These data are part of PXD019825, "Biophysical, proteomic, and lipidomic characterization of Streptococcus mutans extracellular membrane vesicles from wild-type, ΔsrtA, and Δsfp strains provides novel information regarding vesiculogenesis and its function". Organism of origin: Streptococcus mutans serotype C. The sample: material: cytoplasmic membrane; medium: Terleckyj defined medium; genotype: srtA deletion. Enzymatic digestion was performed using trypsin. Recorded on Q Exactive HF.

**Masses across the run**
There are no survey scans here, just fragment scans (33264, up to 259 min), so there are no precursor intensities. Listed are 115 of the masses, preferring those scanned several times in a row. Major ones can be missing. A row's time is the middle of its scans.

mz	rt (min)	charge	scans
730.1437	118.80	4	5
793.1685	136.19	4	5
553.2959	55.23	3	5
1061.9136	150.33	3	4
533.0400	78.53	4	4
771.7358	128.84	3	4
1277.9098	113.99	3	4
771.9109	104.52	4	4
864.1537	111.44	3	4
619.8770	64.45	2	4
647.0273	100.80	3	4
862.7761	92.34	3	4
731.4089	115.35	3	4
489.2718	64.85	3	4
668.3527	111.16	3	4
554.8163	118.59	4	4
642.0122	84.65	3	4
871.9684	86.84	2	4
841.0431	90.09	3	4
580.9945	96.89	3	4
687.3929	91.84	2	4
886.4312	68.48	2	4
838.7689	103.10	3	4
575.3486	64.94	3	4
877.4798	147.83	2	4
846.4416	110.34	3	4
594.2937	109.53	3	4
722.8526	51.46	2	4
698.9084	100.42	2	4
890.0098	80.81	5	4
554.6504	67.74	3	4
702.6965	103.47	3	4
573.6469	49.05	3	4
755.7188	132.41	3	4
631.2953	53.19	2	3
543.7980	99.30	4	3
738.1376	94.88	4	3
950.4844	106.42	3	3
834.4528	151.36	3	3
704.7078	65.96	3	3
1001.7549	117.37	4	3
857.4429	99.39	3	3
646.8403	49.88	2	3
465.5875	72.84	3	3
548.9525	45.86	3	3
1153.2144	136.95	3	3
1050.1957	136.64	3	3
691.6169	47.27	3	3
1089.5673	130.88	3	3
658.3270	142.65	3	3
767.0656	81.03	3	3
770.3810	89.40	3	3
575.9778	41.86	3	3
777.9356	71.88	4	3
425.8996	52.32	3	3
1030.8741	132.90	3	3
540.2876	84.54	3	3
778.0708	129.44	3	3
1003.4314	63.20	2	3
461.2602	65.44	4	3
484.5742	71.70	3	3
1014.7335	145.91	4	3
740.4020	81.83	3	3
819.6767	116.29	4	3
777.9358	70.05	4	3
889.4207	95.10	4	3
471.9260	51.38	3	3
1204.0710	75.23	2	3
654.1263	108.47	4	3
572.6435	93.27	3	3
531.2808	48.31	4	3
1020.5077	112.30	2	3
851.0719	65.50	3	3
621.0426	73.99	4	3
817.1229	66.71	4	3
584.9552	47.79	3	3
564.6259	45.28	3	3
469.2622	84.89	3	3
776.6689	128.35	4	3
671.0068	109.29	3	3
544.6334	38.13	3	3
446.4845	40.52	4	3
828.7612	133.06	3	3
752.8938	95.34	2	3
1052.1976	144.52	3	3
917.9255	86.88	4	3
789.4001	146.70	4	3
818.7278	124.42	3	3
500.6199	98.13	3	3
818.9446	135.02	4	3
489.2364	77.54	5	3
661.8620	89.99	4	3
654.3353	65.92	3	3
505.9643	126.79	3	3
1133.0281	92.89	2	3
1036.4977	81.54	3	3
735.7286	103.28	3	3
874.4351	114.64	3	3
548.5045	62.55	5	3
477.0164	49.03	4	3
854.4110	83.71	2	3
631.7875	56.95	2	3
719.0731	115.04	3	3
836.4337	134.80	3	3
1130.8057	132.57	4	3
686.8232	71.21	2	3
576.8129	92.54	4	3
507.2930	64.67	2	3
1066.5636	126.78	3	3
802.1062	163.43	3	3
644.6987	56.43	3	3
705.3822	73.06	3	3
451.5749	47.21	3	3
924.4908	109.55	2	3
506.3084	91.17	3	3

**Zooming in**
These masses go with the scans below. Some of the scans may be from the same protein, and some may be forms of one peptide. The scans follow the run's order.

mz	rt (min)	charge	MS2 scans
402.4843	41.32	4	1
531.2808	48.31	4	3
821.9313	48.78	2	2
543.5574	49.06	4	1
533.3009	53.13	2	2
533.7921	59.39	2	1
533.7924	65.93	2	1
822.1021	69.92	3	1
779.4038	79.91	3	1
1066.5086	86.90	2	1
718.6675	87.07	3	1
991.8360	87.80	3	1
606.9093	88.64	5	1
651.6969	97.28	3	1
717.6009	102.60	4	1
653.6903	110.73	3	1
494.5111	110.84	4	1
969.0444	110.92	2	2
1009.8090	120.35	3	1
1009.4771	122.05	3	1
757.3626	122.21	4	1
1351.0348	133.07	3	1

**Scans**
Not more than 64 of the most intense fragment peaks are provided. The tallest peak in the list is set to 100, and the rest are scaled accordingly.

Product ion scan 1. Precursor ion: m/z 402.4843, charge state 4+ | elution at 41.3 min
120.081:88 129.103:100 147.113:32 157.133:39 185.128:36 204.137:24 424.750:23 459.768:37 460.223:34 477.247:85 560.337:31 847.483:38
Best hit: KSNFVLASSLKEVGK (90%)
Source protein: BMP family protein (lpp, Q4U3W7)
Annotated peaks:
120.081 88 imm(F)
129.103 100 y(1)-18
147.113 32 y(1)
157.133 39 LA-28 internal
185.128 36 LA internal
204.137 24 y(2)
424.750 23 unassigned
459.768 37 y(9)^2
460.223 34 b(4)-17
477.247 85 b(4)
560.337 31 y(5)
847.483 38 b(8)

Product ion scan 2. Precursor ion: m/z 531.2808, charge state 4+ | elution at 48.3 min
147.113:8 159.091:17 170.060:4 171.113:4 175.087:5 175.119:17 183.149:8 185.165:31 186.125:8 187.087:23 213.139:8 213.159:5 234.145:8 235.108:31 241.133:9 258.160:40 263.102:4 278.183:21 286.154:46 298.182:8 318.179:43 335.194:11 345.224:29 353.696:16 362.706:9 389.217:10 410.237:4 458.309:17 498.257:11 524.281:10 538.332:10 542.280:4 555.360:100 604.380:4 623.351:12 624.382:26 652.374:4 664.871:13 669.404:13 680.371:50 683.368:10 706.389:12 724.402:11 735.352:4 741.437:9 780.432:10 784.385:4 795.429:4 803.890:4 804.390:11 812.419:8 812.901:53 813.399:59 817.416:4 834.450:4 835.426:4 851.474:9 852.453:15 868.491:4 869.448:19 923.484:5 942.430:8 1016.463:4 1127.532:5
Best hit: VWVIGVDRDQAAEGKYTSK (99%)
Source protein: BMP family protein (lpp, Q4U3W7)
Annotated peaks:
147.113 8 y(1)
159.091 17 imm(W)
170.060 4 unassigned
171.113 4 unassigned
175.087 5 unassigned
175.119 17 unassigned
183.149 8 unassigned
185.165 31 unassigned
186.125 8 unassigned
187.087 23 unassigned
213.139 8 unassigned
213.159 5 unassigned
234.145 8 y(2)
235.108 31 unassigned
241.133 9 unassigned
258.160 40 a(2)
263.102 4 unassigned
278.183 21 unassigned
286.154 46 b(2)
298.182 8 unassigned
318.179 43 unassigned
335.194 11 y(3)
345.224 29 unassigned
353.696 16 unassigned
362.706 9 unassigned
389.217 10 unassigned
410.237 4 unassigned
458.309 17 unassigned
498.257 11 y(4)
524.281 10 unassigned
538.332 10 unassigned
542.280 4 b(15)^3
555.360 100 unassigned
604.380 4 unassigned
623.351 12 unassigned
624.382 26 unassigned
652.374 4 unassigned
664.871 13 unassigned
669.404 13 unassigned
680.371 50 unassigned
683.368 10 y(6)
706.389 12 unassigned
724.402 11 unassigned
735.352 4 unassigned
741.437 9 unassigned
780.432 10 unassigned
784.385 4 y(14)^2
795.429 4 unassigned
803.890 4 y(15)-18^2
804.390 11 y(15)-17^2
812.419 8 y(7)
812.901 53 y(15)^2
813.399 59 y(15)^2 M+1
817.416 4 unassigned
834.450 4 unassigned
835.426 4 unassigned
851.474 9 unassigned
852.453 15 unassigned
868.491 4 unassigned
869.448 19 y(16)^2
923.484 5 unassigned
942.430 8 unassigned
1016.463 4 unassigned
1127.532 5 unassigned

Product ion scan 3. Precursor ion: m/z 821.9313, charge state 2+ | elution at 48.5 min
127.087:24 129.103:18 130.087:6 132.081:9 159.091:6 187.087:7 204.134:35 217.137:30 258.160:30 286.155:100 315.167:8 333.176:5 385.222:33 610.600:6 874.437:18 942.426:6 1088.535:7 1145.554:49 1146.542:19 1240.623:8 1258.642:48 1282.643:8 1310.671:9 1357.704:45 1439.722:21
Best hit: VWVIGVDRDQAAEGK (99%)
Source protein: BMP family protein (lpp, Q4U3W7)
Annotated peaks:
127.087 24 unassigned
129.103 18 y(1)-18
130.087 6 y(1)-17
132.081 9 unassigned
159.091 6 imm(W)
187.087 7 unassigned
204.134 35 y(2)
217.137 30 unassigned
258.160 30 a(2)
286.155 100 b(2)
315.167 8 y(3)-18
333.176 5 y(3)
385.222 33 b(3)
610.600 6 unassigned
874.437 18 y(8)
942.426 6 unassigned
1088.535 7 y(10)
1145.554 49 y(11)
1146.542 19 unassigned
1240.623 8 y(12)-18
1258.642 48 y(12)
1282.643 8 unassigned
1310.671 9 b(12)
1357.704 45 y(13)
1439.722 21 b(13)

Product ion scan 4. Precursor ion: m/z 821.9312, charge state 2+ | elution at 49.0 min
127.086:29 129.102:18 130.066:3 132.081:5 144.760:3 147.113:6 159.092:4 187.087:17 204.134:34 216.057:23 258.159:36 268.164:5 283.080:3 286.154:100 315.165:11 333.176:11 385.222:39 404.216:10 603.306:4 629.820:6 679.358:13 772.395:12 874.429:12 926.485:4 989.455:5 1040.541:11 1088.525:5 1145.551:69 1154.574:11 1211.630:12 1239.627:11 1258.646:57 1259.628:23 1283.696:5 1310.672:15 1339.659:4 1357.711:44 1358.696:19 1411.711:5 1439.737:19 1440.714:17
Same precursor as scan 3. The peaks in common include scan 3's b(13), y(2), y(3), y(8), y(10), y(11), y(12) and y(13).
Best hit: VWVIGVDRDQAAEGK (99%)
Source protein: BMP family protein (lpp, Q4U3W7)
Annotated peaks:
127.086 29 unassigned
129.102 18 y(1)-18
130.066 3 unassigned
132.081 5 unassigned
144.760 3 unassigned
147.113 6 y(1)
159.092 4 imm(W)
187.087 17 unassigned
204.134 34 y(2)
216.057 23 unassigned
258.159 36 a(2)
268.164 5 unassigned
283.080 3 unassigned
286.154 100 b(2)
315.165 11 y(3)-18
333.176 11 y(3)
385.222 39 b(3)
404.216 10 y(4)
603.306 4 y(6)
629.820 6 y(12)^2
679.358 13 y(13)^2
772.395 12 y(14)^2
874.429 12 y(8)
926.485 4 unassigned
989.455 5 y(9)
1040.541 11 b(9)
1088.525 5 y(10)
1145.551 69 y(11)
1154.574 11 unassigned
1211.630 12 unassigned
1239.627 11 b(11)
1258.646 57 y(12)
1259.628 23 unassigned
1283.696 5 unassigned
1310.672 15 b(12)
1339.659 4 unassigned
1357.711 44 y(13)
1358.696 19 unassigned
1411.711 5 unassigned
1439.737 19 b(13)
1440.714 17 unassigned

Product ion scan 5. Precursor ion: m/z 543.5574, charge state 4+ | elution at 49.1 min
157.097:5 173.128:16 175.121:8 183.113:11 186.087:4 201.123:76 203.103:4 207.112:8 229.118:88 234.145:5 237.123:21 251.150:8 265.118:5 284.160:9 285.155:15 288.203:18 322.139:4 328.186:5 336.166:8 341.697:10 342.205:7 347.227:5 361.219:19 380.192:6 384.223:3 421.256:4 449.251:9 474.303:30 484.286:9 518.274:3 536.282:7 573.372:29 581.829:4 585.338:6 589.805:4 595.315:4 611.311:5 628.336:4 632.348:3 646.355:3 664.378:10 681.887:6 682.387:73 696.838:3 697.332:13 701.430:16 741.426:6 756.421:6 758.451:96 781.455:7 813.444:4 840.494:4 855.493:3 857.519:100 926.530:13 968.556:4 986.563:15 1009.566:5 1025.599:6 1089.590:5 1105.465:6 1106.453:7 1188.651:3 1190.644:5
Best hit: VTTYGLKDKGVDLVPTHLSK (90%)
Source protein: BMP family protein (lpp, Q4U3W7)
Annotated peaks:
157.097 5 unassigned
173.128 16 a(2)
175.121 8 unassigned
183.113 11 b(2)-18
186.087 4 unassigned
201.123 76 b(2)
203.103 4 unassigned
207.112 8 unassigned
229.118 88 unassigned
234.145 5 y(2)
237.123 21 unassigned
251.150 8 unassigned
265.118 5 unassigned
284.160 9 b(3)-18
285.155 15 unassigned
288.203 18 unassigned
322.139 4 TYG internal
328.186 5 unassigned
336.166 8 PTH internal
341.697 10 y(6)^2
342.205 7 unassigned
347.227 5 y(3)
361.219 19 unassigned
380.192 6 unassigned
384.223 3 unassigned
421.256 4 unassigned
449.251 9 PTHL internal
474.303 30 unassigned
484.286 9 y(4)
518.274 3 unassigned
536.282 7 PTHLS internal
573.372 29 unassigned
581.829 4 b(11)^2
585.338 6 y(5)
589.805 4 unassigned
595.315 4 unassigned
611.311 5 unassigned
628.336 4 unassigned
632.348 3 unassigned
646.355 3 unassigned
664.378 10 y(6)-18
681.887 6 unassigned
682.387 73 y(6)
696.838 3 unassigned
697.332 13 unassigned
701.430 16 unassigned
741.426 6 unassigned
756.421 6 unassigned
758.451 96 unassigned
781.455 7 y(7)
813.444 4 unassigned
840.494 4 unassigned
855.493 3 unassigned
857.519 100 unassigned
926.530 13 unassigned
968.556 4 unassigned
986.563 15 unassigned
1009.566 5 y(9)
1025.599 6 unassigned
1089.590 5 unassigned
1105.465 6 unassigned
1106.453 7 unassigned
1188.651 3 unassigned
1190.644 5 unassigned
Apparently also in the isolation window: VEVGQVISVR, charge 2, m/z 543.32; its peaks: b(2) 229.118, b(3) 328.186, y(3) 361.219, y(4) 474.303, y(5) 573.372, y(6) 701.430, y(7) 758.451, y(8) 857.519, y(9) 986.563

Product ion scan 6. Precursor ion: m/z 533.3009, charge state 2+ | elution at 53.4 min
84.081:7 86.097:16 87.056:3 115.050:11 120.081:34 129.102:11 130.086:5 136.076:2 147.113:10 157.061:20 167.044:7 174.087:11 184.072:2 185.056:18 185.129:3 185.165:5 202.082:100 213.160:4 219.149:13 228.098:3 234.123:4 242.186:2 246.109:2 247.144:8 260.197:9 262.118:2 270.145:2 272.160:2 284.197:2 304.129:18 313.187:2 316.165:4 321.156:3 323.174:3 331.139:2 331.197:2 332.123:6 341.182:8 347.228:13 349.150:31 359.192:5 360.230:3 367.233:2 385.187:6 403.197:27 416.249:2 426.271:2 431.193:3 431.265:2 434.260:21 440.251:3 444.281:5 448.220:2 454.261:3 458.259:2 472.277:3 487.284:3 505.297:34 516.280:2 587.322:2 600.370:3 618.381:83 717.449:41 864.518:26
Best hit: SNFVLASSLK (99%)
Source protein: BMP family protein (lpp, Q4U3W7)
Annotated peaks:
84.081 7 imm(K-17)
86.097 16 imm(L/I)
87.056 3 imm(N)
115.050 11 unassigned
120.081 34 imm(F)
129.102 11 y(1)-18
130.086 5 y(1)-17
136.076 2 unassigned
147.113 10 y(1)
157.061 20 unassigned
167.044 7 unassigned
174.087 11 a(2)
184.072 2 b(2)-18
185.056 18 b(2)-17
185.129 3 LA internal
185.165 5 VL-28 internal
202.082 100 b(2)
213.160 4 VL internal
219.149 13 FV-28 internal
228.098 3 ASS-18 internal
234.123 4 NF-28 internal
242.186 2 y(2)-18
246.109 2 ASS internal
247.144 8 FV internal
260.197 9 y(2)
262.118 2 NF internal
270.145 2 unassigned
272.160 2 LAS internal
284.197 2 VLA internal
304.129 18 unassigned
313.187 2 unassigned
316.165 4 unassigned
321.156 3 a(3)
323.174 3 unassigned
331.139 2 b(3)-18
331.197 2 unassigned
332.123 6 b(3)-17
341.182 8 unassigned
347.228 13 y(3)
349.150 31 b(3)
359.192 5 LASS internal
360.230 3 FVL internal
367.233 2 unassigned
385.187 6 unassigned
403.197 27 unassigned
416.249 2 y(4)-18
426.271 2 unassigned
431.193 3 b(4)-17
431.265 2 FVLA internal
434.260 21 y(4)
440.251 3 unassigned
444.281 5 unassigned
448.220 2 b(4)
454.261 3 unassigned
458.259 2 unassigned
472.277 3 unassigned
487.284 3 y(5)-18
505.297 34 y(5)
516.280 2 unassigned
587.322 2 unassigned
600.370 3 y(6)-18
618.381 83 y(6)
717.449 41 y(7)
864.518 26 y(8)

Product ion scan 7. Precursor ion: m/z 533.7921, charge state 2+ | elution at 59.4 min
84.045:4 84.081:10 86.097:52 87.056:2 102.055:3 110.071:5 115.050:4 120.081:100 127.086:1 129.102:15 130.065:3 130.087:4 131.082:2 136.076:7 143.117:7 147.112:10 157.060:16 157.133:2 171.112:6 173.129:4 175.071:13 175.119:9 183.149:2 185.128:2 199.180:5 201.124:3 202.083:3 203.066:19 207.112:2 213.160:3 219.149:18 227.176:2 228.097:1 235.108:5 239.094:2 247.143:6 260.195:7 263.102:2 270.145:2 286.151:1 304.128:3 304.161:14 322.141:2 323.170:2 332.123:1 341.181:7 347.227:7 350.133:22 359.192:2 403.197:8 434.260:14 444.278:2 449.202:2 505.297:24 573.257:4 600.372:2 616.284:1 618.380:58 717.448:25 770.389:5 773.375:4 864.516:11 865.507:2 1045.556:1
Compared with scan 6, this peptide measures about 0.98 Da heavier. Shared peaks include that scan's y(1), y(2), y(3), y(4), y(5), y(6), y(7) and y(8). Shifted by that mass: scan 6's b(2) to 203.066, b(3) to 350.133, b(4) to 449.202.
Best hit: SN[Deamidated]FVLASSLK (98%)
Source protein: BMP family protein (lpp, Q4U3W7)
Annotated peaks:
84.045 4 unassigned
84.081 10 imm(K-17)
86.097 52 imm(L/I)
87.056 2 unassigned
102.055 3 unassigned
110.071 5 unassigned
115.050 4 unassigned
120.081 100 imm(F)
127.086 1 unassigned
129.102 15 y(1)-18
130.065 3 unassigned
130.087 4 y(1)-17
131.082 2 unassigned
136.076 7 unassigned
143.117 7 unassigned
147.112 10 y(1)
157.060 16 unassigned
157.133 2 LA-28 internal
171.112 6 unassigned
173.129 4 SL-28 internal
175.071 13 a(2)
175.119 9 unassigned
183.149 2 unassigned
185.128 2 LA internal
199.180 5 unassigned
201.124 3 SL internal
202.083 3 unassigned
203.066 19 b(2)
207.112 2 unassigned
213.160 3 VL internal
219.149 18 FV-28 internal
227.176 2 unassigned
228.097 1 unassigned
235.108 5 N[Deamidated]F-28 internal
239.094 2 unassigned
247.143 6 FV internal
260.195 7 y(2)
263.102 2 N[Deamidated]F internal
270.145 2 unassigned
286.151 1 unassigned
304.128 3 unassigned
304.161 14 unassigned
322.141 2 a(3)
323.170 2 unassigned
332.123 1 b(3)-18
341.181 7 unassigned
347.227 7 y(3)
350.133 22 b(3)
359.192 2 LASS internal
403.197 8 unassigned
434.260 14 y(4)
444.278 2 unassigned
449.202 2 b(4)
505.297 24 y(5)
573.257 4 unassigned
600.372 2 y(6)-18
616.284 1 unassigned
618.380 58 y(6)
717.448 25 y(7)
770.389 5 unassigned
773.375 4 unassigned
864.516 11 y(8)
865.507 2 unassigned
1045.556 1 unassigned

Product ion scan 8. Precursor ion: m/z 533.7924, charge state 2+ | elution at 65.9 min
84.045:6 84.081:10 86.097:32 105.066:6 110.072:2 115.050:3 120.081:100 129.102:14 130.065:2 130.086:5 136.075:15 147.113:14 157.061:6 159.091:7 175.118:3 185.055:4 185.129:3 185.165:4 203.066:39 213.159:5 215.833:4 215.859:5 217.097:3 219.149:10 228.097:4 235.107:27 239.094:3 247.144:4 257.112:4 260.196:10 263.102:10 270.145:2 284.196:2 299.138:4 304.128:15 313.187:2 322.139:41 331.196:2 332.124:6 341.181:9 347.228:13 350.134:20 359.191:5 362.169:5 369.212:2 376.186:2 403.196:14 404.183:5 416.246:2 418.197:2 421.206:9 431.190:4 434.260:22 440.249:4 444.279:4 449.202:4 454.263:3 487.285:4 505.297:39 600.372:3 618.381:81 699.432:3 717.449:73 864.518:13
The same precursor as scan 7, but 7 min later. The peaks in common include that scan's y(1), y(2), y(3), y(4), y(5), y(6), y(7) and y(8).
Best hit: SN[Deamidated]FVLASSLK (98%)
Source protein: BMP family protein (lpp, Q4U3W7)
Annotated peaks:
84.045 6 unassigned
84.081 10 imm(K-17)
86.097 32 imm(L/I)
105.066 6 unassigned
110.072 2 unassigned
115.050 3 unassigned
120.081 100 imm(F)
129.102 14 y(1)-18
130.065 2 unassigned
130.086 5 y(1)-17
136.075 15 unassigned
147.113 14 y(1)
157.061 6 unassigned
159.091 7 unassigned
175.118 3 unassigned
185.055 4 b(2)-18
185.129 3 LA internal
185.165 4 VL-28 internal
203.066 39 b(2)
213.159 5 VL internal
215.833 4 unassigned
215.859 5 unassigned
217.097 3 unassigned
219.149 10 FV-28 internal
228.097 4 unassigned
235.107 27 N[Deamidated]F-28 internal
239.094 3 unassigned
247.144 4 FV internal
257.112 4 unassigned
260.196 10 y(2)
263.102 10 N[Deamidated]F internal
270.145 2 unassigned
284.196 2 VLA internal
299.138 4 unassigned
304.128 15 unassigned
313.187 2 unassigned
322.139 41 a(3)
331.196 2 unassigned
332.124 6 b(3)-18
341.181 9 unassigned
347.228 13 y(3)
350.134 20 b(3)
359.191 5 LASS internal
362.169 5 N[Deamidated]FV internal
369.212 2 unassigned
376.186 2 unassigned
403.196 14 unassigned
404.183 5 unassigned
416.246 2 y(4)-18
418.197 2 unassigned
421.206 9 a(4)
431.190 4 b(4)-18
434.260 22 y(4)
440.249 4 unassigned
444.279 4 unassigned
449.202 4 b(4)
454.263 3 unassigned
487.285 4 y(5)-18
505.297 39 y(5)
600.372 3 y(6)-18
618.381 81 y(6)
699.432 3 y(7)-18
717.449 73 y(7)
864.518 13 y(8)

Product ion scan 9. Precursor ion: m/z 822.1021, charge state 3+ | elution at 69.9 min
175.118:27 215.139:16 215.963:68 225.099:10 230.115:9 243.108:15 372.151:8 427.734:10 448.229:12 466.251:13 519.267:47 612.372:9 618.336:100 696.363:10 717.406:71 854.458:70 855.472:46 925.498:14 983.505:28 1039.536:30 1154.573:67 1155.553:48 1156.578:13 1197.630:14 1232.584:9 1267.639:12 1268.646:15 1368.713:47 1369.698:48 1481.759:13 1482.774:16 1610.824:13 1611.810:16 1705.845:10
Best hit: KIELQNQEITIDNAHVVAWSR (99%)
Source protein: HTH DNA-binding protein (SMU_329, Q8DVY0)
Annotated peaks:
175.118 27 y(1)
215.139 16 IT internal
215.963 68 unassigned
225.099 10 unassigned
230.115 9 unassigned
243.108 15 QN internal
372.151 8 NQE internal
427.734 10 b(7)^2
448.229 12 y(3)
466.251 13 unassigned
519.267 47 y(4)
612.372 9 b(5)
618.336 100 y(5)
696.363 10 unassigned
717.406 71 y(6)
854.458 70 b(7)
855.472 46 unassigned
925.498 14 y(8)
983.505 28 b(8)
1039.536 30 y(9)
1154.573 67 y(10)
1155.553 48 unassigned
1156.578 13 unassigned
1197.630 14 b(10)
1232.584 9 unassigned
1267.639 12 y(11)
1268.646 15 y(11) M+1
1368.713 47 y(12)
1369.698 48 unassigned
1481.759 13 y(13)
1482.774 16 y(13) M+1
1610.824 13 b(14)
1611.810 16 unassigned
1705.845 10 unassigned

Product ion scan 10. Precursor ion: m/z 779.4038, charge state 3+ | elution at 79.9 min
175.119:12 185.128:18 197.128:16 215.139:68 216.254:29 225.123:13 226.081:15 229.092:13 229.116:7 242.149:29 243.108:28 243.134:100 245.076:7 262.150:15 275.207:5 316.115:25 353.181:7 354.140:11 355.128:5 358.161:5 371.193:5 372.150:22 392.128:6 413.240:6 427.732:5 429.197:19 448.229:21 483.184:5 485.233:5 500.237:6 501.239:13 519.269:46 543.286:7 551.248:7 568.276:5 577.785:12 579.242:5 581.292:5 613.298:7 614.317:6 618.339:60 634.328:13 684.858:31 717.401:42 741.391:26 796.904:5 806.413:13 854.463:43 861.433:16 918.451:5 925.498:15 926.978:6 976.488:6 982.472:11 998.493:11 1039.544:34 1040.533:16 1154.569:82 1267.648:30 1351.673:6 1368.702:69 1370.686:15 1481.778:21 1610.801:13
Compared with scan 9, this peptide measures about 128.09 Da lighter. The peaks in common include scan 9's y(5), y(6), y(8), y(9), y(10), y(11), y(12) and y(13).
Best hit: IELQNQEITIDNAHVVAWSR (98%)
Source protein: HTH DNA-binding protein (SMU_329, Q8DVY0)
Annotated peaks:
175.119 12 y(1)
185.128 18 unassigned
197.128 16 unassigned
215.139 68 a(2)
216.254 29 unassigned
225.123 13 b(2)-18
226.081 15 unassigned
229.092 13 unassigned
229.116 7 ID internal
242.149 29 LQ internal
243.108 28 QN internal
243.134 100 b(2)
245.076 7 unassigned
262.150 15 y(2)
275.207 5 unassigned
316.115 25 unassigned
353.181 7 ELQ-18 internal
354.140 11 NQE-18 internal
355.128 5 unassigned
358.161 5 unassigned
371.193 5 ELQ internal
372.150 22 NQE internal
392.128 6 unassigned
413.240 6 unassigned
427.732 5 y(7)^2
429.197 19 unassigned
448.229 21 y(3)
483.184 5 unassigned
485.233 5 ELQN internal
500.237 6 unassigned
501.239 13 unassigned
519.269 46 y(4)
543.286 7 unassigned
551.248 7 unassigned
568.276 5 unassigned
577.785 12 y(10)^2
579.242 5 unassigned
581.292 5 b(5)-17
613.298 7 unassigned
614.317 6 unassigned
618.339 60 y(5)
634.328 13 y(11)^2
684.858 31 y(12)^2
717.401 42 y(6)
741.391 26 y(13)^2
796.904 5 y(14)-18^2
806.413 13 unassigned
854.463 43 y(7)
861.433 16 y(15)-17^2
918.451 5 y(16)-17^2
925.498 15 y(8)
926.978 6 y(16)^2
976.488 6 unassigned
982.472 11 y(17)-17^2
998.493 11 unassigned
1039.544 34 y(9)
1040.533 16 unassigned
1154.569 82 y(10)
1267.648 30 y(11)
1351.673 6 y(12)-17
1368.702 69 y(12)
1370.686 15 unassigned
1481.778 21 y(13)
1610.801 13 y(14)

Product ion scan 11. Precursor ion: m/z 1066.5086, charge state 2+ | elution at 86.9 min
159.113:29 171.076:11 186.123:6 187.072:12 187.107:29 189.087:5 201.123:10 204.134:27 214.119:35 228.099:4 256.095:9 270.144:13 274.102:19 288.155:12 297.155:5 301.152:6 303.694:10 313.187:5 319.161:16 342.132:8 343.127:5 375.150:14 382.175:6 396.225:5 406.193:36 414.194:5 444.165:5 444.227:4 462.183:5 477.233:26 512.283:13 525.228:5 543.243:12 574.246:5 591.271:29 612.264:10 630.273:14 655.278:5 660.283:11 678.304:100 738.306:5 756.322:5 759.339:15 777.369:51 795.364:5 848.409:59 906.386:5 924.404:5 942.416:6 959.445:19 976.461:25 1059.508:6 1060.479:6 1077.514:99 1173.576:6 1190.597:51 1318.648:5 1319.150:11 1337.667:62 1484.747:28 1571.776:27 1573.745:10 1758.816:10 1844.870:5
Best hit: SVTSGESFFITQAVSNASDGK (99%)
Source protein: HTH DNA-binding protein (SMU_329, Q8DVY0)
Annotated peaks:
159.113 29 a(2)
171.076 11 TS-18 internal
186.123 6 y(2)-18
187.072 12 GE internal
187.107 29 b(2)
189.087 5 TS internal
201.123 10 VT internal
204.134 27 y(2)
214.119 35 unassigned
228.099 4 unassigned
256.095 9 SGE-18 internal
270.144 13 b(3)-18
274.102 19 SGE internal
288.155 12 b(3)
297.155 5 unassigned
301.152 6 y(3)-18
303.694 10 unassigned
313.187 5 unassigned
319.161 16 y(3)
342.132 8 unassigned
343.127 5 unassigned
375.150 14 TSGE internal
382.175 6 SFF internal
396.225 5 unassigned
406.193 36 y(4)
414.194 5 b(5)-18
444.165 5 unassigned
444.227 4 unassigned
462.183 5 unassigned
477.233 26 y(5)
512.283 13 unassigned
525.228 5 unassigned
543.243 12 b(6)-18
574.246 5 y(6)-17
591.271 29 y(6)
612.264 10 unassigned
630.273 14 b(7)-18
655.278 5 unassigned
660.283 11 unassigned
678.304 100 y(7)
738.306 5 unassigned
756.322 5 unassigned
759.339 15 unassigned
777.369 51 y(8)
795.364 5 unassigned
848.409 59 y(9)
906.386 5 unassigned
924.404 5 b(9)-18
942.416 6 b(9)
959.445 19 y(10)-17
976.461 25 y(10)
1059.508 6 y(11)-18
1060.479 6 y(11)-17
1077.514 99 y(11)
1173.576 6 y(12)-17
1190.597 51 y(12)
1318.648 5 unassigned
1319.150 11 unassigned
1337.667 62 y(13)
1484.747 28 y(14)
1571.776 27 y(15)
1573.745 10 unassigned
1758.816 10 unassigned
1844.870 5 y(18)

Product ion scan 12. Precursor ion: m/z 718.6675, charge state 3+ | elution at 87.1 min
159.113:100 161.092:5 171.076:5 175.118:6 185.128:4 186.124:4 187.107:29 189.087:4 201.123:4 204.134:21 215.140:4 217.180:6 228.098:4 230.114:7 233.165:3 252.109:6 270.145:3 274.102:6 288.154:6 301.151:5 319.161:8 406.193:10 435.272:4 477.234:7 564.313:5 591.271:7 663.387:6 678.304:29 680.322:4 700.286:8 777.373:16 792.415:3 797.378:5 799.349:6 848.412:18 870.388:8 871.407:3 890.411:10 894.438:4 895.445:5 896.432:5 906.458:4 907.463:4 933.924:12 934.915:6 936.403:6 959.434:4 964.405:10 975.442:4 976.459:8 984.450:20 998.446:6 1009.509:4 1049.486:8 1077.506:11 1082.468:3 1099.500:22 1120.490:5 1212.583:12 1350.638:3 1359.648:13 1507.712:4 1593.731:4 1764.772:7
Best hit: not identified

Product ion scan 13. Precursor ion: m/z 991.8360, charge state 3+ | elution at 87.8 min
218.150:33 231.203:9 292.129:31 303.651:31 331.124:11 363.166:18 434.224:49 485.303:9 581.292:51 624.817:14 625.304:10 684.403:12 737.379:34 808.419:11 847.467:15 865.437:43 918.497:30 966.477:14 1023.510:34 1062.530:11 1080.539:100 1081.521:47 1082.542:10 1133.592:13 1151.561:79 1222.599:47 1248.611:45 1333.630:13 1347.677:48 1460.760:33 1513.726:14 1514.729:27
Best hit: KTIAAAQYASGADVIYQAAGGTGAGVFSEAK (99%)
Source protein: BMP family protein (lpp, Q4U3W7)
Annotated peaks:
218.150 33 y(2)
231.203 9 unassigned
292.129 31 QY internal
303.651 31 unassigned
331.124 11 SGAD internal
363.166 18 AQY internal
434.224 49 y(4)
485.303 9 b(5)
581.292 51 y(5)
624.817 14 b(13)^2
625.304 10 unassigned
684.403 12 b(7)
737.379 34 y(7)
808.419 11 y(8)
847.467 15 b(8)
865.437 43 y(9)
918.497 30 b(9)
966.477 14 y(10)
1023.510 34 y(11)
1062.530 11 y(12)-18
1080.539 100 y(12)
1081.521 47 unassigned
1082.542 10 unassigned
1133.592 13 b(12)
1151.561 79 y(13)
1222.599 47 y(14)
1248.611 45 b(13)
1333.630 13 y(15)-17
1347.677 48 b(14)
1460.760 33 b(15)
1513.726 14 y(16)
1514.729 27 unassigned

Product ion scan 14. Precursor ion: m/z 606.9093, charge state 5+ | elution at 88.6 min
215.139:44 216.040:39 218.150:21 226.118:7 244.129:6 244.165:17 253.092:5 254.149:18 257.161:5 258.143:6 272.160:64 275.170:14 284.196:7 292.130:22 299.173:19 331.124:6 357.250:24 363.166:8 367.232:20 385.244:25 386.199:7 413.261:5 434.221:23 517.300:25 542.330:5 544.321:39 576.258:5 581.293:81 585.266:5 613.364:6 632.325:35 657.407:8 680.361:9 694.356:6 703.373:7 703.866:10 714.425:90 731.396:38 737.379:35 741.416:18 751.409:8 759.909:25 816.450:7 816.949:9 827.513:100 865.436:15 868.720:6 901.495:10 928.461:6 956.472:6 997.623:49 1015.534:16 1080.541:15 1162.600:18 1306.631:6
Against scan 13, the neutral mass is about 57.02 Da heavier. The peaks in common include scan 13's y(2), y(4), y(5), y(7), y(9) and y(12). Shifted by that mass: scan 13's b(5) to 542.330 (b(6) here), b(7) to 741.416 (b(8) here).
Best hit: GKTIAAAQYASGADVIYQAAGGTGAGVFSEAK (90%)
Source protein: BMP family protein (lpp, Q4U3W7)
Annotated peaks:
215.139 44 unassigned
216.040 39 unassigned
218.150 21 y(2)
226.118 7 unassigned
244.129 6 unassigned
244.165 17 unassigned
253.092 5 unassigned
254.149 18 unassigned
257.161 5 unassigned
258.143 6 unassigned
272.160 64 unassigned
275.170 14 unassigned
284.196 7 unassigned
292.130 22 unassigned
299.173 19 unassigned
331.124 6 SGAD internal
357.250 24 unassigned
363.166 8 AQY internal
367.232 20 unassigned
385.244 25 unassigned
386.199 7 unassigned
413.261 5 unassigned
434.221 23 y(4)
517.300 25 unassigned
542.330 5 b(6)
544.321 39 unassigned
576.258 5 unassigned
581.293 81 y(5)
585.266 5 unassigned
613.364 6 b(7)
632.325 35 unassigned
657.407 8 unassigned
680.361 9 y(6)
694.356 6 b(15)-17^2
703.373 7 unassigned
703.866 10 unassigned
714.425 90 unassigned
731.396 38 unassigned
737.379 35 y(7)
741.416 18 b(8)
751.409 8 unassigned
759.909 25 unassigned
816.450 7 unassigned
816.949 9 unassigned
827.513 100 unassigned
865.436 15 y(9)
868.720 6 unassigned
901.495 10 unassigned
928.461 6 unassigned
956.472 6 y(20)^2
997.623 49 unassigned
1015.534 16 unassigned
1080.541 15 y(12)
1162.600 18 unassigned
1306.631 6 unassigned
Apparently also in the isolation window: ANIIDKFNGLVDLEQK, charge 3, m/z 606.33; its peaks: y(2) 275.170, b(3) 299.173, y(5) 632.325, y(8) 901.495, y(9) 1015.534, y(10) 1162.600

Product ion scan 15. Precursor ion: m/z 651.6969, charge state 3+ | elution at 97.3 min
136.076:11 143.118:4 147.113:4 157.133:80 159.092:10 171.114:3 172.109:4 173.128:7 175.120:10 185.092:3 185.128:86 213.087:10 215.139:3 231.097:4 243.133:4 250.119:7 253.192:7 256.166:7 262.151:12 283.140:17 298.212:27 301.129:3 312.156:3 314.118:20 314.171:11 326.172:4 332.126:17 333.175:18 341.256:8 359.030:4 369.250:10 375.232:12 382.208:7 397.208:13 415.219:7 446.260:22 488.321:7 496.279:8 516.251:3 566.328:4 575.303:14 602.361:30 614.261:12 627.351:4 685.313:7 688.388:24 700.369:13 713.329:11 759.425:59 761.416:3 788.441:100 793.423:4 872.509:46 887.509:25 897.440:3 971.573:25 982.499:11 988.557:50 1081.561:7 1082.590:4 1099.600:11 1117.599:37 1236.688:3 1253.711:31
Best hit: LALAPSM[Oxidation]PGQVIALELGEK (99%)
Source protein: HTH DNA-binding protein (SMU_329, Q8DVY0)
Annotated peaks:
136.076 11 unassigned
143.118 4 LG-28 internal
147.113 4 y(1)
157.133 80 a(2)
159.092 10 unassigned
171.114 3 LG internal
172.109 4 unassigned
173.128 7 unassigned
175.120 10 unassigned
185.092 3 PS internal
185.128 86 b(2)
213.087 10 unassigned
215.139 3 LE-28 internal
231.097 4 unassigned
243.133 4 LE internal
250.119 7 unassigned
253.192 7 unassigned
256.166 7 ALA internal
262.151 12 unassigned
283.140 17 PGQ internal
298.212 27 b(3)
301.129 3 unassigned
312.156 3 unassigned
314.118 20 PSM[Oxidation]-18 internal
314.171 11 unassigned
326.172 4 unassigned
332.126 17 PSM[Oxidation] internal
333.175 18 y(3)
341.256 8 a(4)
359.030 4 unassigned
369.250 10 b(4)
375.232 12 unassigned
382.208 7 PGQV internal
397.208 13 unassigned
415.219 7 unassigned
446.260 22 y(4)
488.321 7 unassigned
496.279 8 unassigned
516.251 3 unassigned
566.328 4 PGQVIA internal
575.303 14 y(5)
602.361 30 unassigned
614.261 12 PSM[Oxidation]PGQ internal
627.351 4 unassigned
685.313 7 unassigned
688.388 24 y(6)
700.369 13 b(7)
713.329 11 unassigned
759.425 59 y(7)
761.416 3 unassigned
788.441 100 unassigned
793.423 4 unassigned
872.509 46 y(8)
887.509 25 unassigned
897.440 3 unassigned
971.573 25 y(9)
982.499 11 b(10)
988.557 50 unassigned
1081.561 7 b(11)
1082.590 4 unassigned
1099.600 11 unassigned
1117.599 37 unassigned
1236.688 3 y(12)-17
1253.711 31 y(12)
Apparently also in the isolation window: ALETVWNIISR, charge 2, m/z 651.36; its peaks: y(1) 175.120, y(2) 262.151, b(3) 314.171, y(3) 375.232, b(4) 415.219, y(4) 488.321, y(5) 602.361, y(6) 788.441, y(7) 887.509, y(8) 988.557, y(9) 1117.599

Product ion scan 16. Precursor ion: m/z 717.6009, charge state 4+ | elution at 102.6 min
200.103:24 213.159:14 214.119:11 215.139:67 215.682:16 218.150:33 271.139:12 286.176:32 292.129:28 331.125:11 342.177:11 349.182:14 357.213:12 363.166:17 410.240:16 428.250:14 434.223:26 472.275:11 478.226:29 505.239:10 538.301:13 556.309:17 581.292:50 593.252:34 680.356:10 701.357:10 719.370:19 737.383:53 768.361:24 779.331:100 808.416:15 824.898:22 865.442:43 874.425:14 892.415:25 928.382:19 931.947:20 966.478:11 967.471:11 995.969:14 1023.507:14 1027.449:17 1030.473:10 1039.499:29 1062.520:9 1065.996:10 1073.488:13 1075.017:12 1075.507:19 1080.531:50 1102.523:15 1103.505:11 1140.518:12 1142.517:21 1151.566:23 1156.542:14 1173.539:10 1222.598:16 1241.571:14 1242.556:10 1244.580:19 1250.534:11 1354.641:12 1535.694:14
Best hit: none found

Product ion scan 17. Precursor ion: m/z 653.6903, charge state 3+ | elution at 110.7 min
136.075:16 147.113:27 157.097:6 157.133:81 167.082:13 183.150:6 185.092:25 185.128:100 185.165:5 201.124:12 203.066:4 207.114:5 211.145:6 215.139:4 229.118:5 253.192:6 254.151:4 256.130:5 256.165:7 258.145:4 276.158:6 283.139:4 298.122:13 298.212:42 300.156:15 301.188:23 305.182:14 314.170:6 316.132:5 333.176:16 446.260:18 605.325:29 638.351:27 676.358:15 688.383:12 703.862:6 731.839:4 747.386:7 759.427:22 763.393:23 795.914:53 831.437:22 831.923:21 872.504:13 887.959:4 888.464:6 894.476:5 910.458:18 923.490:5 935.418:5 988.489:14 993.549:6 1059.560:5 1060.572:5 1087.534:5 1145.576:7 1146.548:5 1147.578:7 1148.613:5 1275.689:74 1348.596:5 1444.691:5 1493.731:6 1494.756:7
Best hit: unidentified

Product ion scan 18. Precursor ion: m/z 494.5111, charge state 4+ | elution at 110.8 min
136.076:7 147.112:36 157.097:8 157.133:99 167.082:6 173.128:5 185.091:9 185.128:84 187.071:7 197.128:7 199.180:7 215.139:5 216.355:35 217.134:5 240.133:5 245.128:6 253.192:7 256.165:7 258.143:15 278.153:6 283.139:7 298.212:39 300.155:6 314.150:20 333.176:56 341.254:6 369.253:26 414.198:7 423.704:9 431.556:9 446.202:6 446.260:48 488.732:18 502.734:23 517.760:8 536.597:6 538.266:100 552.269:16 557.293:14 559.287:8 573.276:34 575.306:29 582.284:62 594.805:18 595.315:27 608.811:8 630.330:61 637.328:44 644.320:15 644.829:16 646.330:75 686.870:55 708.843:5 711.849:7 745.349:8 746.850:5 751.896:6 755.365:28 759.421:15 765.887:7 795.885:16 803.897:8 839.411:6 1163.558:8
Best hit: unknown

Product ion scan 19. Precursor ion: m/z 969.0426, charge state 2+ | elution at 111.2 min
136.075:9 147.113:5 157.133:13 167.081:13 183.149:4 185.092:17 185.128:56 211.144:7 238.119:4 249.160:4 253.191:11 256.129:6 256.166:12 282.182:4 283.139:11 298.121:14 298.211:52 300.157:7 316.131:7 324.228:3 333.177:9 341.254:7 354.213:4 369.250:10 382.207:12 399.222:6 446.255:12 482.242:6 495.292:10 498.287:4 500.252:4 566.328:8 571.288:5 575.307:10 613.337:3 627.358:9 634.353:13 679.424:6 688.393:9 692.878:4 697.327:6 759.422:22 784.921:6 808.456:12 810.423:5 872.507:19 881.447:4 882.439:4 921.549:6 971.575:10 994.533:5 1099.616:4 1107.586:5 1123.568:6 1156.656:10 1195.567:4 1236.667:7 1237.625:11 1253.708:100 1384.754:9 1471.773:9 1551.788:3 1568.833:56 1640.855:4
Against scan 15, the neutral mass is about 16.00 Da lighter. Recurring here: that scan's y(3), y(4), y(5), y(6), y(7), y(8), y(9) and y(12).
Best hit: LALAPSMPGQVIALELGEK (99%)
Source protein: HTH DNA-binding protein (SMU_329, Q8DVY0)
Annotated peaks:
136.075 9 unassigned
147.113 5 y(1)
157.133 13 a(2)
167.081 13 PS-18 internal
183.149 4 unassigned
185.092 17 PS internal
185.128 56 b(2)
211.144 7 unassigned
238.119 4 APS-18 internal
249.160 4 unassigned
253.191 11 unassigned
256.129 6 APS internal
256.166 12 ALA internal
282.182 4 LAP internal
283.139 11 PGQ internal
298.121 14 PSM-18 internal
298.211 52 b(3)
300.157 7 ELG internal
316.131 7 PSM internal
324.228 3 unassigned
333.177 9 y(3)
341.254 7 a(4)
354.213 4 unassigned
369.250 10 b(4)
382.207 12 PGQV internal
399.222 6 unassigned
446.255 12 y(4)
482.242 6 unassigned
495.292 10 PGQVI internal
498.287 4 unassigned
500.252 4 unassigned
566.328 8 PGQVIA internal
571.288 5 unassigned
575.307 10 y(5)
613.337 3 unassigned
627.358 9 y(12)^2
634.353 13 unassigned
679.424 6 unassigned
688.393 9 y(6)
692.878 4 y(13)^2
697.327 6 unassigned
759.422 22 y(7)
784.921 6 y(15)^2
808.456 12 unassigned
810.423 5 unassigned
872.507 19 y(8)
881.447 4 unassigned
882.439 4 unassigned
921.549 6 unassigned
971.575 10 y(9)
994.533 5 unassigned
1099.616 4 unassigned
1107.586 5 unassigned
1123.568 6 unassigned
1156.656 10 y(11)
1195.567 4 unassigned
1236.667 7 unassigned
1237.625 11 unassigned
1253.708 100 y(12)
1384.754 9 y(13)
1471.773 9 y(14)
1551.788 3 unassigned
1568.833 56 y(15)
1640.855 4 unassigned

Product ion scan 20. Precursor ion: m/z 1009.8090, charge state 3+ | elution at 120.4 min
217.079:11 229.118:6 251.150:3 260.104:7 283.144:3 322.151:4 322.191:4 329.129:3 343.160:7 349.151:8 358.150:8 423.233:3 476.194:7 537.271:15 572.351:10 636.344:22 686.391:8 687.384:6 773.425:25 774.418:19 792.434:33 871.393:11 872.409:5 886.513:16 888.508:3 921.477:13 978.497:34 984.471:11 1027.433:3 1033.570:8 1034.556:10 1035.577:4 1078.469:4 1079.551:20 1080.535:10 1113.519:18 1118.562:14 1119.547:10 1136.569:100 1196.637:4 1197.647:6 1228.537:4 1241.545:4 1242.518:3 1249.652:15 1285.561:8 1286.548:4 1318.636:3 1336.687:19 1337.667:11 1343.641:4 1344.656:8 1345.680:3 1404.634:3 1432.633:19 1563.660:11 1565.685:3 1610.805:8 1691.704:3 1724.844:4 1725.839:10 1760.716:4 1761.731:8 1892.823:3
Best hit: DLNYDIHLEN[Deamidated]GFMQSIGTGEGVVNTFR (99%)
Source protein: HTH DNA-binding protein (SMU_329, Q8DVY0)
Annotated peaks:
217.079 11 unassigned
229.118 6 b(2)
251.150 3 IH internal
260.104 7 MQ internal
283.144 3 unassigned
322.151 4 unassigned
322.191 4 y(2)
329.129 3 unassigned
343.160 7 b(3)
349.151 8 unassigned
358.150 8 unassigned
423.233 3 y(3)
476.194 7 unassigned
537.271 15 y(4)
572.351 10 unassigned
636.344 22 y(5)
686.391 8 unassigned
687.384 6 unassigned
773.425 25 unassigned
774.418 19 y(7)-18
792.434 33 y(7)
871.393 11 b(7)
872.409 5 unassigned
886.513 16 unassigned
888.508 3 unassigned
921.477 13 y(8)
978.497 34 y(9)
984.471 11 b(8)
1027.433 3 unassigned
1033.570 8 unassigned
1034.556 10 unassigned
1035.577 4 unassigned
1078.469 4 unassigned
1079.551 20 y(10)
1080.535 10 unassigned
1113.519 18 b(9)
1118.562 14 y(11)-18
1119.547 10 y(11)-17
1136.569 100 y(11)
1196.637 4 unassigned
1197.647 6 unassigned
1228.537 4 b(10)
1241.545 4 unassigned
1242.518 3 unassigned
1249.652 15 y(12)
1285.561 8 b(11)
1286.548 4 unassigned
1318.636 3 unassigned
1336.687 19 y(13)
1337.667 11 unassigned
1343.641 4 unassigned
1344.656 8 unassigned
1345.680 3 unassigned
1404.634 3 a(12)
1432.633 19 b(12)
1563.660 11 b(13)
1565.685 3 unassigned
1610.805 8 unassigned
1691.704 3 unassigned
1724.844 4 y(16)-18
1725.839 10 y(16)-17
1760.716 4 unassigned
1761.731 8 b(15)-17
1892.823 3 unassigned

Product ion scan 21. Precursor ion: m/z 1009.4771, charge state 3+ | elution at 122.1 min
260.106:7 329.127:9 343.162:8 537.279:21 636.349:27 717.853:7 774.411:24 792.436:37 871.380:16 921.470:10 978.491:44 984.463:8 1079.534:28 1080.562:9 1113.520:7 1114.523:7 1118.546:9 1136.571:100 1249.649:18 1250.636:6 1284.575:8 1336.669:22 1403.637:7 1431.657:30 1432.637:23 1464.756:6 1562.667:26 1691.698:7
Compared with scan 20, this peptide measures about 1.00 Da lighter. Shared peaks include scan 20's y(5), y(7), y(8), y(9), y(10), y(11), y(12) and y(13). Shifted by that mass: that scan's b(11) to 1284.575, b(12) to 1431.657, b(13) to 1562.667.
Best hit: DLNYDIHLENGFMQSIGTGEGVVNTFR (99%)
Source protein: HTH DNA-binding protein (SMU_329, Q8DVY0)
Annotated peaks:
260.106 7 MQ internal
329.127 9 unassigned
343.162 8 b(3)
537.279 21 y(4)
636.349 27 y(5)
717.853 7 unassigned
774.411 24 y(7)-18
792.436 37 y(7)
871.380 16 b(7)
921.470 10 y(8)
978.491 44 y(9)
984.463 8 b(8)
1079.534 28 y(10)
1080.562 9 unassigned
1113.520 7 b(9)
1114.523 7 b(9) M+1
1118.546 9 y(11)-18
1136.571 100 y(11)
1249.649 18 y(12)
1250.636 6 unassigned
1284.575 8 b(11)
1336.669 22 y(13)
1403.637 7 unassigned
1431.657 30 b(12)
1432.637 23 unassigned
1464.756 6 y(14)
1562.667 26 b(13)
1691.698 7 unassigned

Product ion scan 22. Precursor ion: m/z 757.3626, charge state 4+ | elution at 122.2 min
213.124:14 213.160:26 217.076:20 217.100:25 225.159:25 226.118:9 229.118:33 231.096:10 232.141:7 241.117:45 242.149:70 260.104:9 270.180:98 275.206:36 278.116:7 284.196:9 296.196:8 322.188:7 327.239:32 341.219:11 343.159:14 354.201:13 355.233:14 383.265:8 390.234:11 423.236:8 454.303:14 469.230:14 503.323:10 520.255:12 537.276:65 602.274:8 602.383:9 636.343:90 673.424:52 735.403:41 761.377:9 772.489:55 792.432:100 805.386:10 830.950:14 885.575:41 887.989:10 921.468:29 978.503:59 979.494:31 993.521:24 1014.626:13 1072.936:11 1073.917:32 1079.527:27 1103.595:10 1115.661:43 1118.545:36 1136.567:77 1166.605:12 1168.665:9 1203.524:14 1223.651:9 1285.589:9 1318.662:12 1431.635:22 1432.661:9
The same neutral mass as scan 21, at another charge and at about the same time. Recurring here: scan 21's b(12), y(4), y(5), y(7), y(8), y(9), y(10) and y(11).
Best hit: DLNYDIHLENGFMQSIGTGEGVVNTFR (99%)
Source protein: HTH DNA-binding protein (SMU_329, Q8DVY0)
Annotated peaks:
213.124 14 unassigned
213.160 26 unassigned
217.076 20 unassigned
217.100 25 unassigned
225.159 25 unassigned
226.118 9 unassigned
229.118 33 b(2)
231.096 10 unassigned
232.141 7 unassigned
241.117 45 unassigned
242.149 70 unassigned
260.104 9 unassigned
270.180 98 unassigned
275.206 36 unassigned
278.116 7 unassigned
284.196 9 unassigned
296.196 8 unassigned
322.188 7 y(2)
327.239 32 unassigned
341.219 11 unassigned
343.159 14 b(3)
354.201 13 unassigned
355.233 14 unassigned
383.265 8 unassigned
390.234 11 unassigned
423.236 8 y(3)
454.303 14 unassigned
469.230 14 unassigned
503.323 10 unassigned
520.255 12 y(4)-17
537.276 65 y(4)
602.274 8 unassigned
602.383 9 unassigned
636.343 90 y(5)
673.424 52 unassigned
735.403 41 y(6)
761.377 9 unassigned
772.489 55 unassigned
792.432 100 y(7)
805.386 10 unassigned
830.950 14 unassigned
885.575 41 unassigned
887.989 10 unassigned
921.468 29 y(8)
978.503 59 y(9)
979.494 31 unassigned
993.521 24 unassigned
1014.626 13 unassigned
1072.936 11 unassigned
1073.917 32 unassigned
1079.527 27 y(10)
1103.595 10 unassigned
1115.661 43 unassigned
1118.545 36 y(11)-18
1136.567 77 y(11)
1166.605 12 unassigned
1168.665 9 unassigned
1203.524 14 unassigned
1223.651 9 unassigned
1285.589 9 unassigned
1318.662 12 y(13)-18
1431.635 22 b(12)
1432.661 9 unassigned

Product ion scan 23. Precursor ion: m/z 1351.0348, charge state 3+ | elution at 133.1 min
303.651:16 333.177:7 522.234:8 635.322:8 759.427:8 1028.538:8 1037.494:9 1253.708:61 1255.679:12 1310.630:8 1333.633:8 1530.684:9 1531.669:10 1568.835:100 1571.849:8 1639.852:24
Best hit: SVTSGESFFITQAVSNASDGKLALAPSMPGQVIALELGEK picked at isotope +1 (55%)
Source protein: HTH DNA-binding protein (SMU_329, Q8DVY0), if the peptide is right
Annotated peaks:
303.651 16 unassigned
333.177 7 y(3)
522.234 8 unassigned
635.322 8 unassigned
759.427 8 y(7)
1028.538 8 unassigned
1037.494 9 b(10)-18
1253.708 61 y(12)
1255.679 12 unassigned
1310.630 8 unassigned
1333.633 8 unassigned
1530.684 9 unassigned
1531.669 10 unassigned
1568.835 100 y(15)
1571.849 8 unassigned
1639.852 24 y(16)

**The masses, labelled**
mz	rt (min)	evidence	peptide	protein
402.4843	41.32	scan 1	KSNFVLASSLKEVGK	lpp
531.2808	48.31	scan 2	VWVIGVDRDQAAEGKYTSK	lpp
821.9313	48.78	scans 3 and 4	VWVIGVDRDQAAEGK	lpp
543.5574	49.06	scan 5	VTTYGLKDKGVDLVPTHLSK	lpp
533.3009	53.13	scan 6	SNFVLASSLK	lpp
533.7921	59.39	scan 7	SN[Deamidated]FVLASSLK	lpp
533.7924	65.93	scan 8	SN[Deamidated]FVLASSLK	lpp
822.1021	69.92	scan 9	KIELQNQEITIDNAHVVAWSR	HTH DNA-binding protein (Q8DVY0)
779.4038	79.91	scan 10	IELQNQEITIDNAHVVAWSR	HTH DNA-binding protein (Q8DVY0)
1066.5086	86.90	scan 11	SVTSGESFFITQAVSNASDGK	HTH DNA-binding protein (Q8DVY0)
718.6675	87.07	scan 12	not assigned	-
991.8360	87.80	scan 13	KTIAAAQYASGADVIYQAAGGTGAGVFSEAK	lpp
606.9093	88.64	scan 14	GKTIAAAQYASGADVIYQAAGGTGAGVFSEAK	lpp
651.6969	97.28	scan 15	LALAPSM[Oxidation]PGQVIALELGEK	HTH DNA-binding protein (Q8DVY0)
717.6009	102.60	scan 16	not assigned	-
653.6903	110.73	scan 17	not assigned	-
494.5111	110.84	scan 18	not assigned	-
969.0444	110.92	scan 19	LALAPSMPGQVIALELGEK	HTH DNA-binding protein (Q8DVY0)
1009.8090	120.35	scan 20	DLNYDIHLEN[Deamidated]GFMQSIGTGEGVVNTFR	HTH DNA-binding protein (Q8DVY0)
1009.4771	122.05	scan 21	DLNYDIHLENGFMQSIGTGEGVVNTFR	HTH DNA-binding protein (Q8DVY0)
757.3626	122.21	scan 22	DLNYDIHLENGFMQSIGTGEGVVNTFR	HTH DNA-binding protein (Q8DVY0)
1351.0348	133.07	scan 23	SVTSGESFFITQAVSNASDGKLALAPSMPGQVIALELGEK picked at isotope +1 (uncertain)	HTH DNA-binding protein (Q8DVY0), if the peptide is right

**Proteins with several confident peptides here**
- Scans 1, 2, 3, 4, 5, 6, 7, 8, 13 and 14: 7 peptides of BMP family protein (lpp, Q4U3W7). These scans cover residues 209-240, 252-270, 274-288 and 307-326 of its 349 residues.
- Scans 9, 10, 11, 15, 19, 20, 21 and 22: 5 peptides of HTH DNA-binding protein (SMU_329, Q8DVY0). These scans cover residues 66-105 and 162-209 of its 237 residues. Scan 23 may belong here too.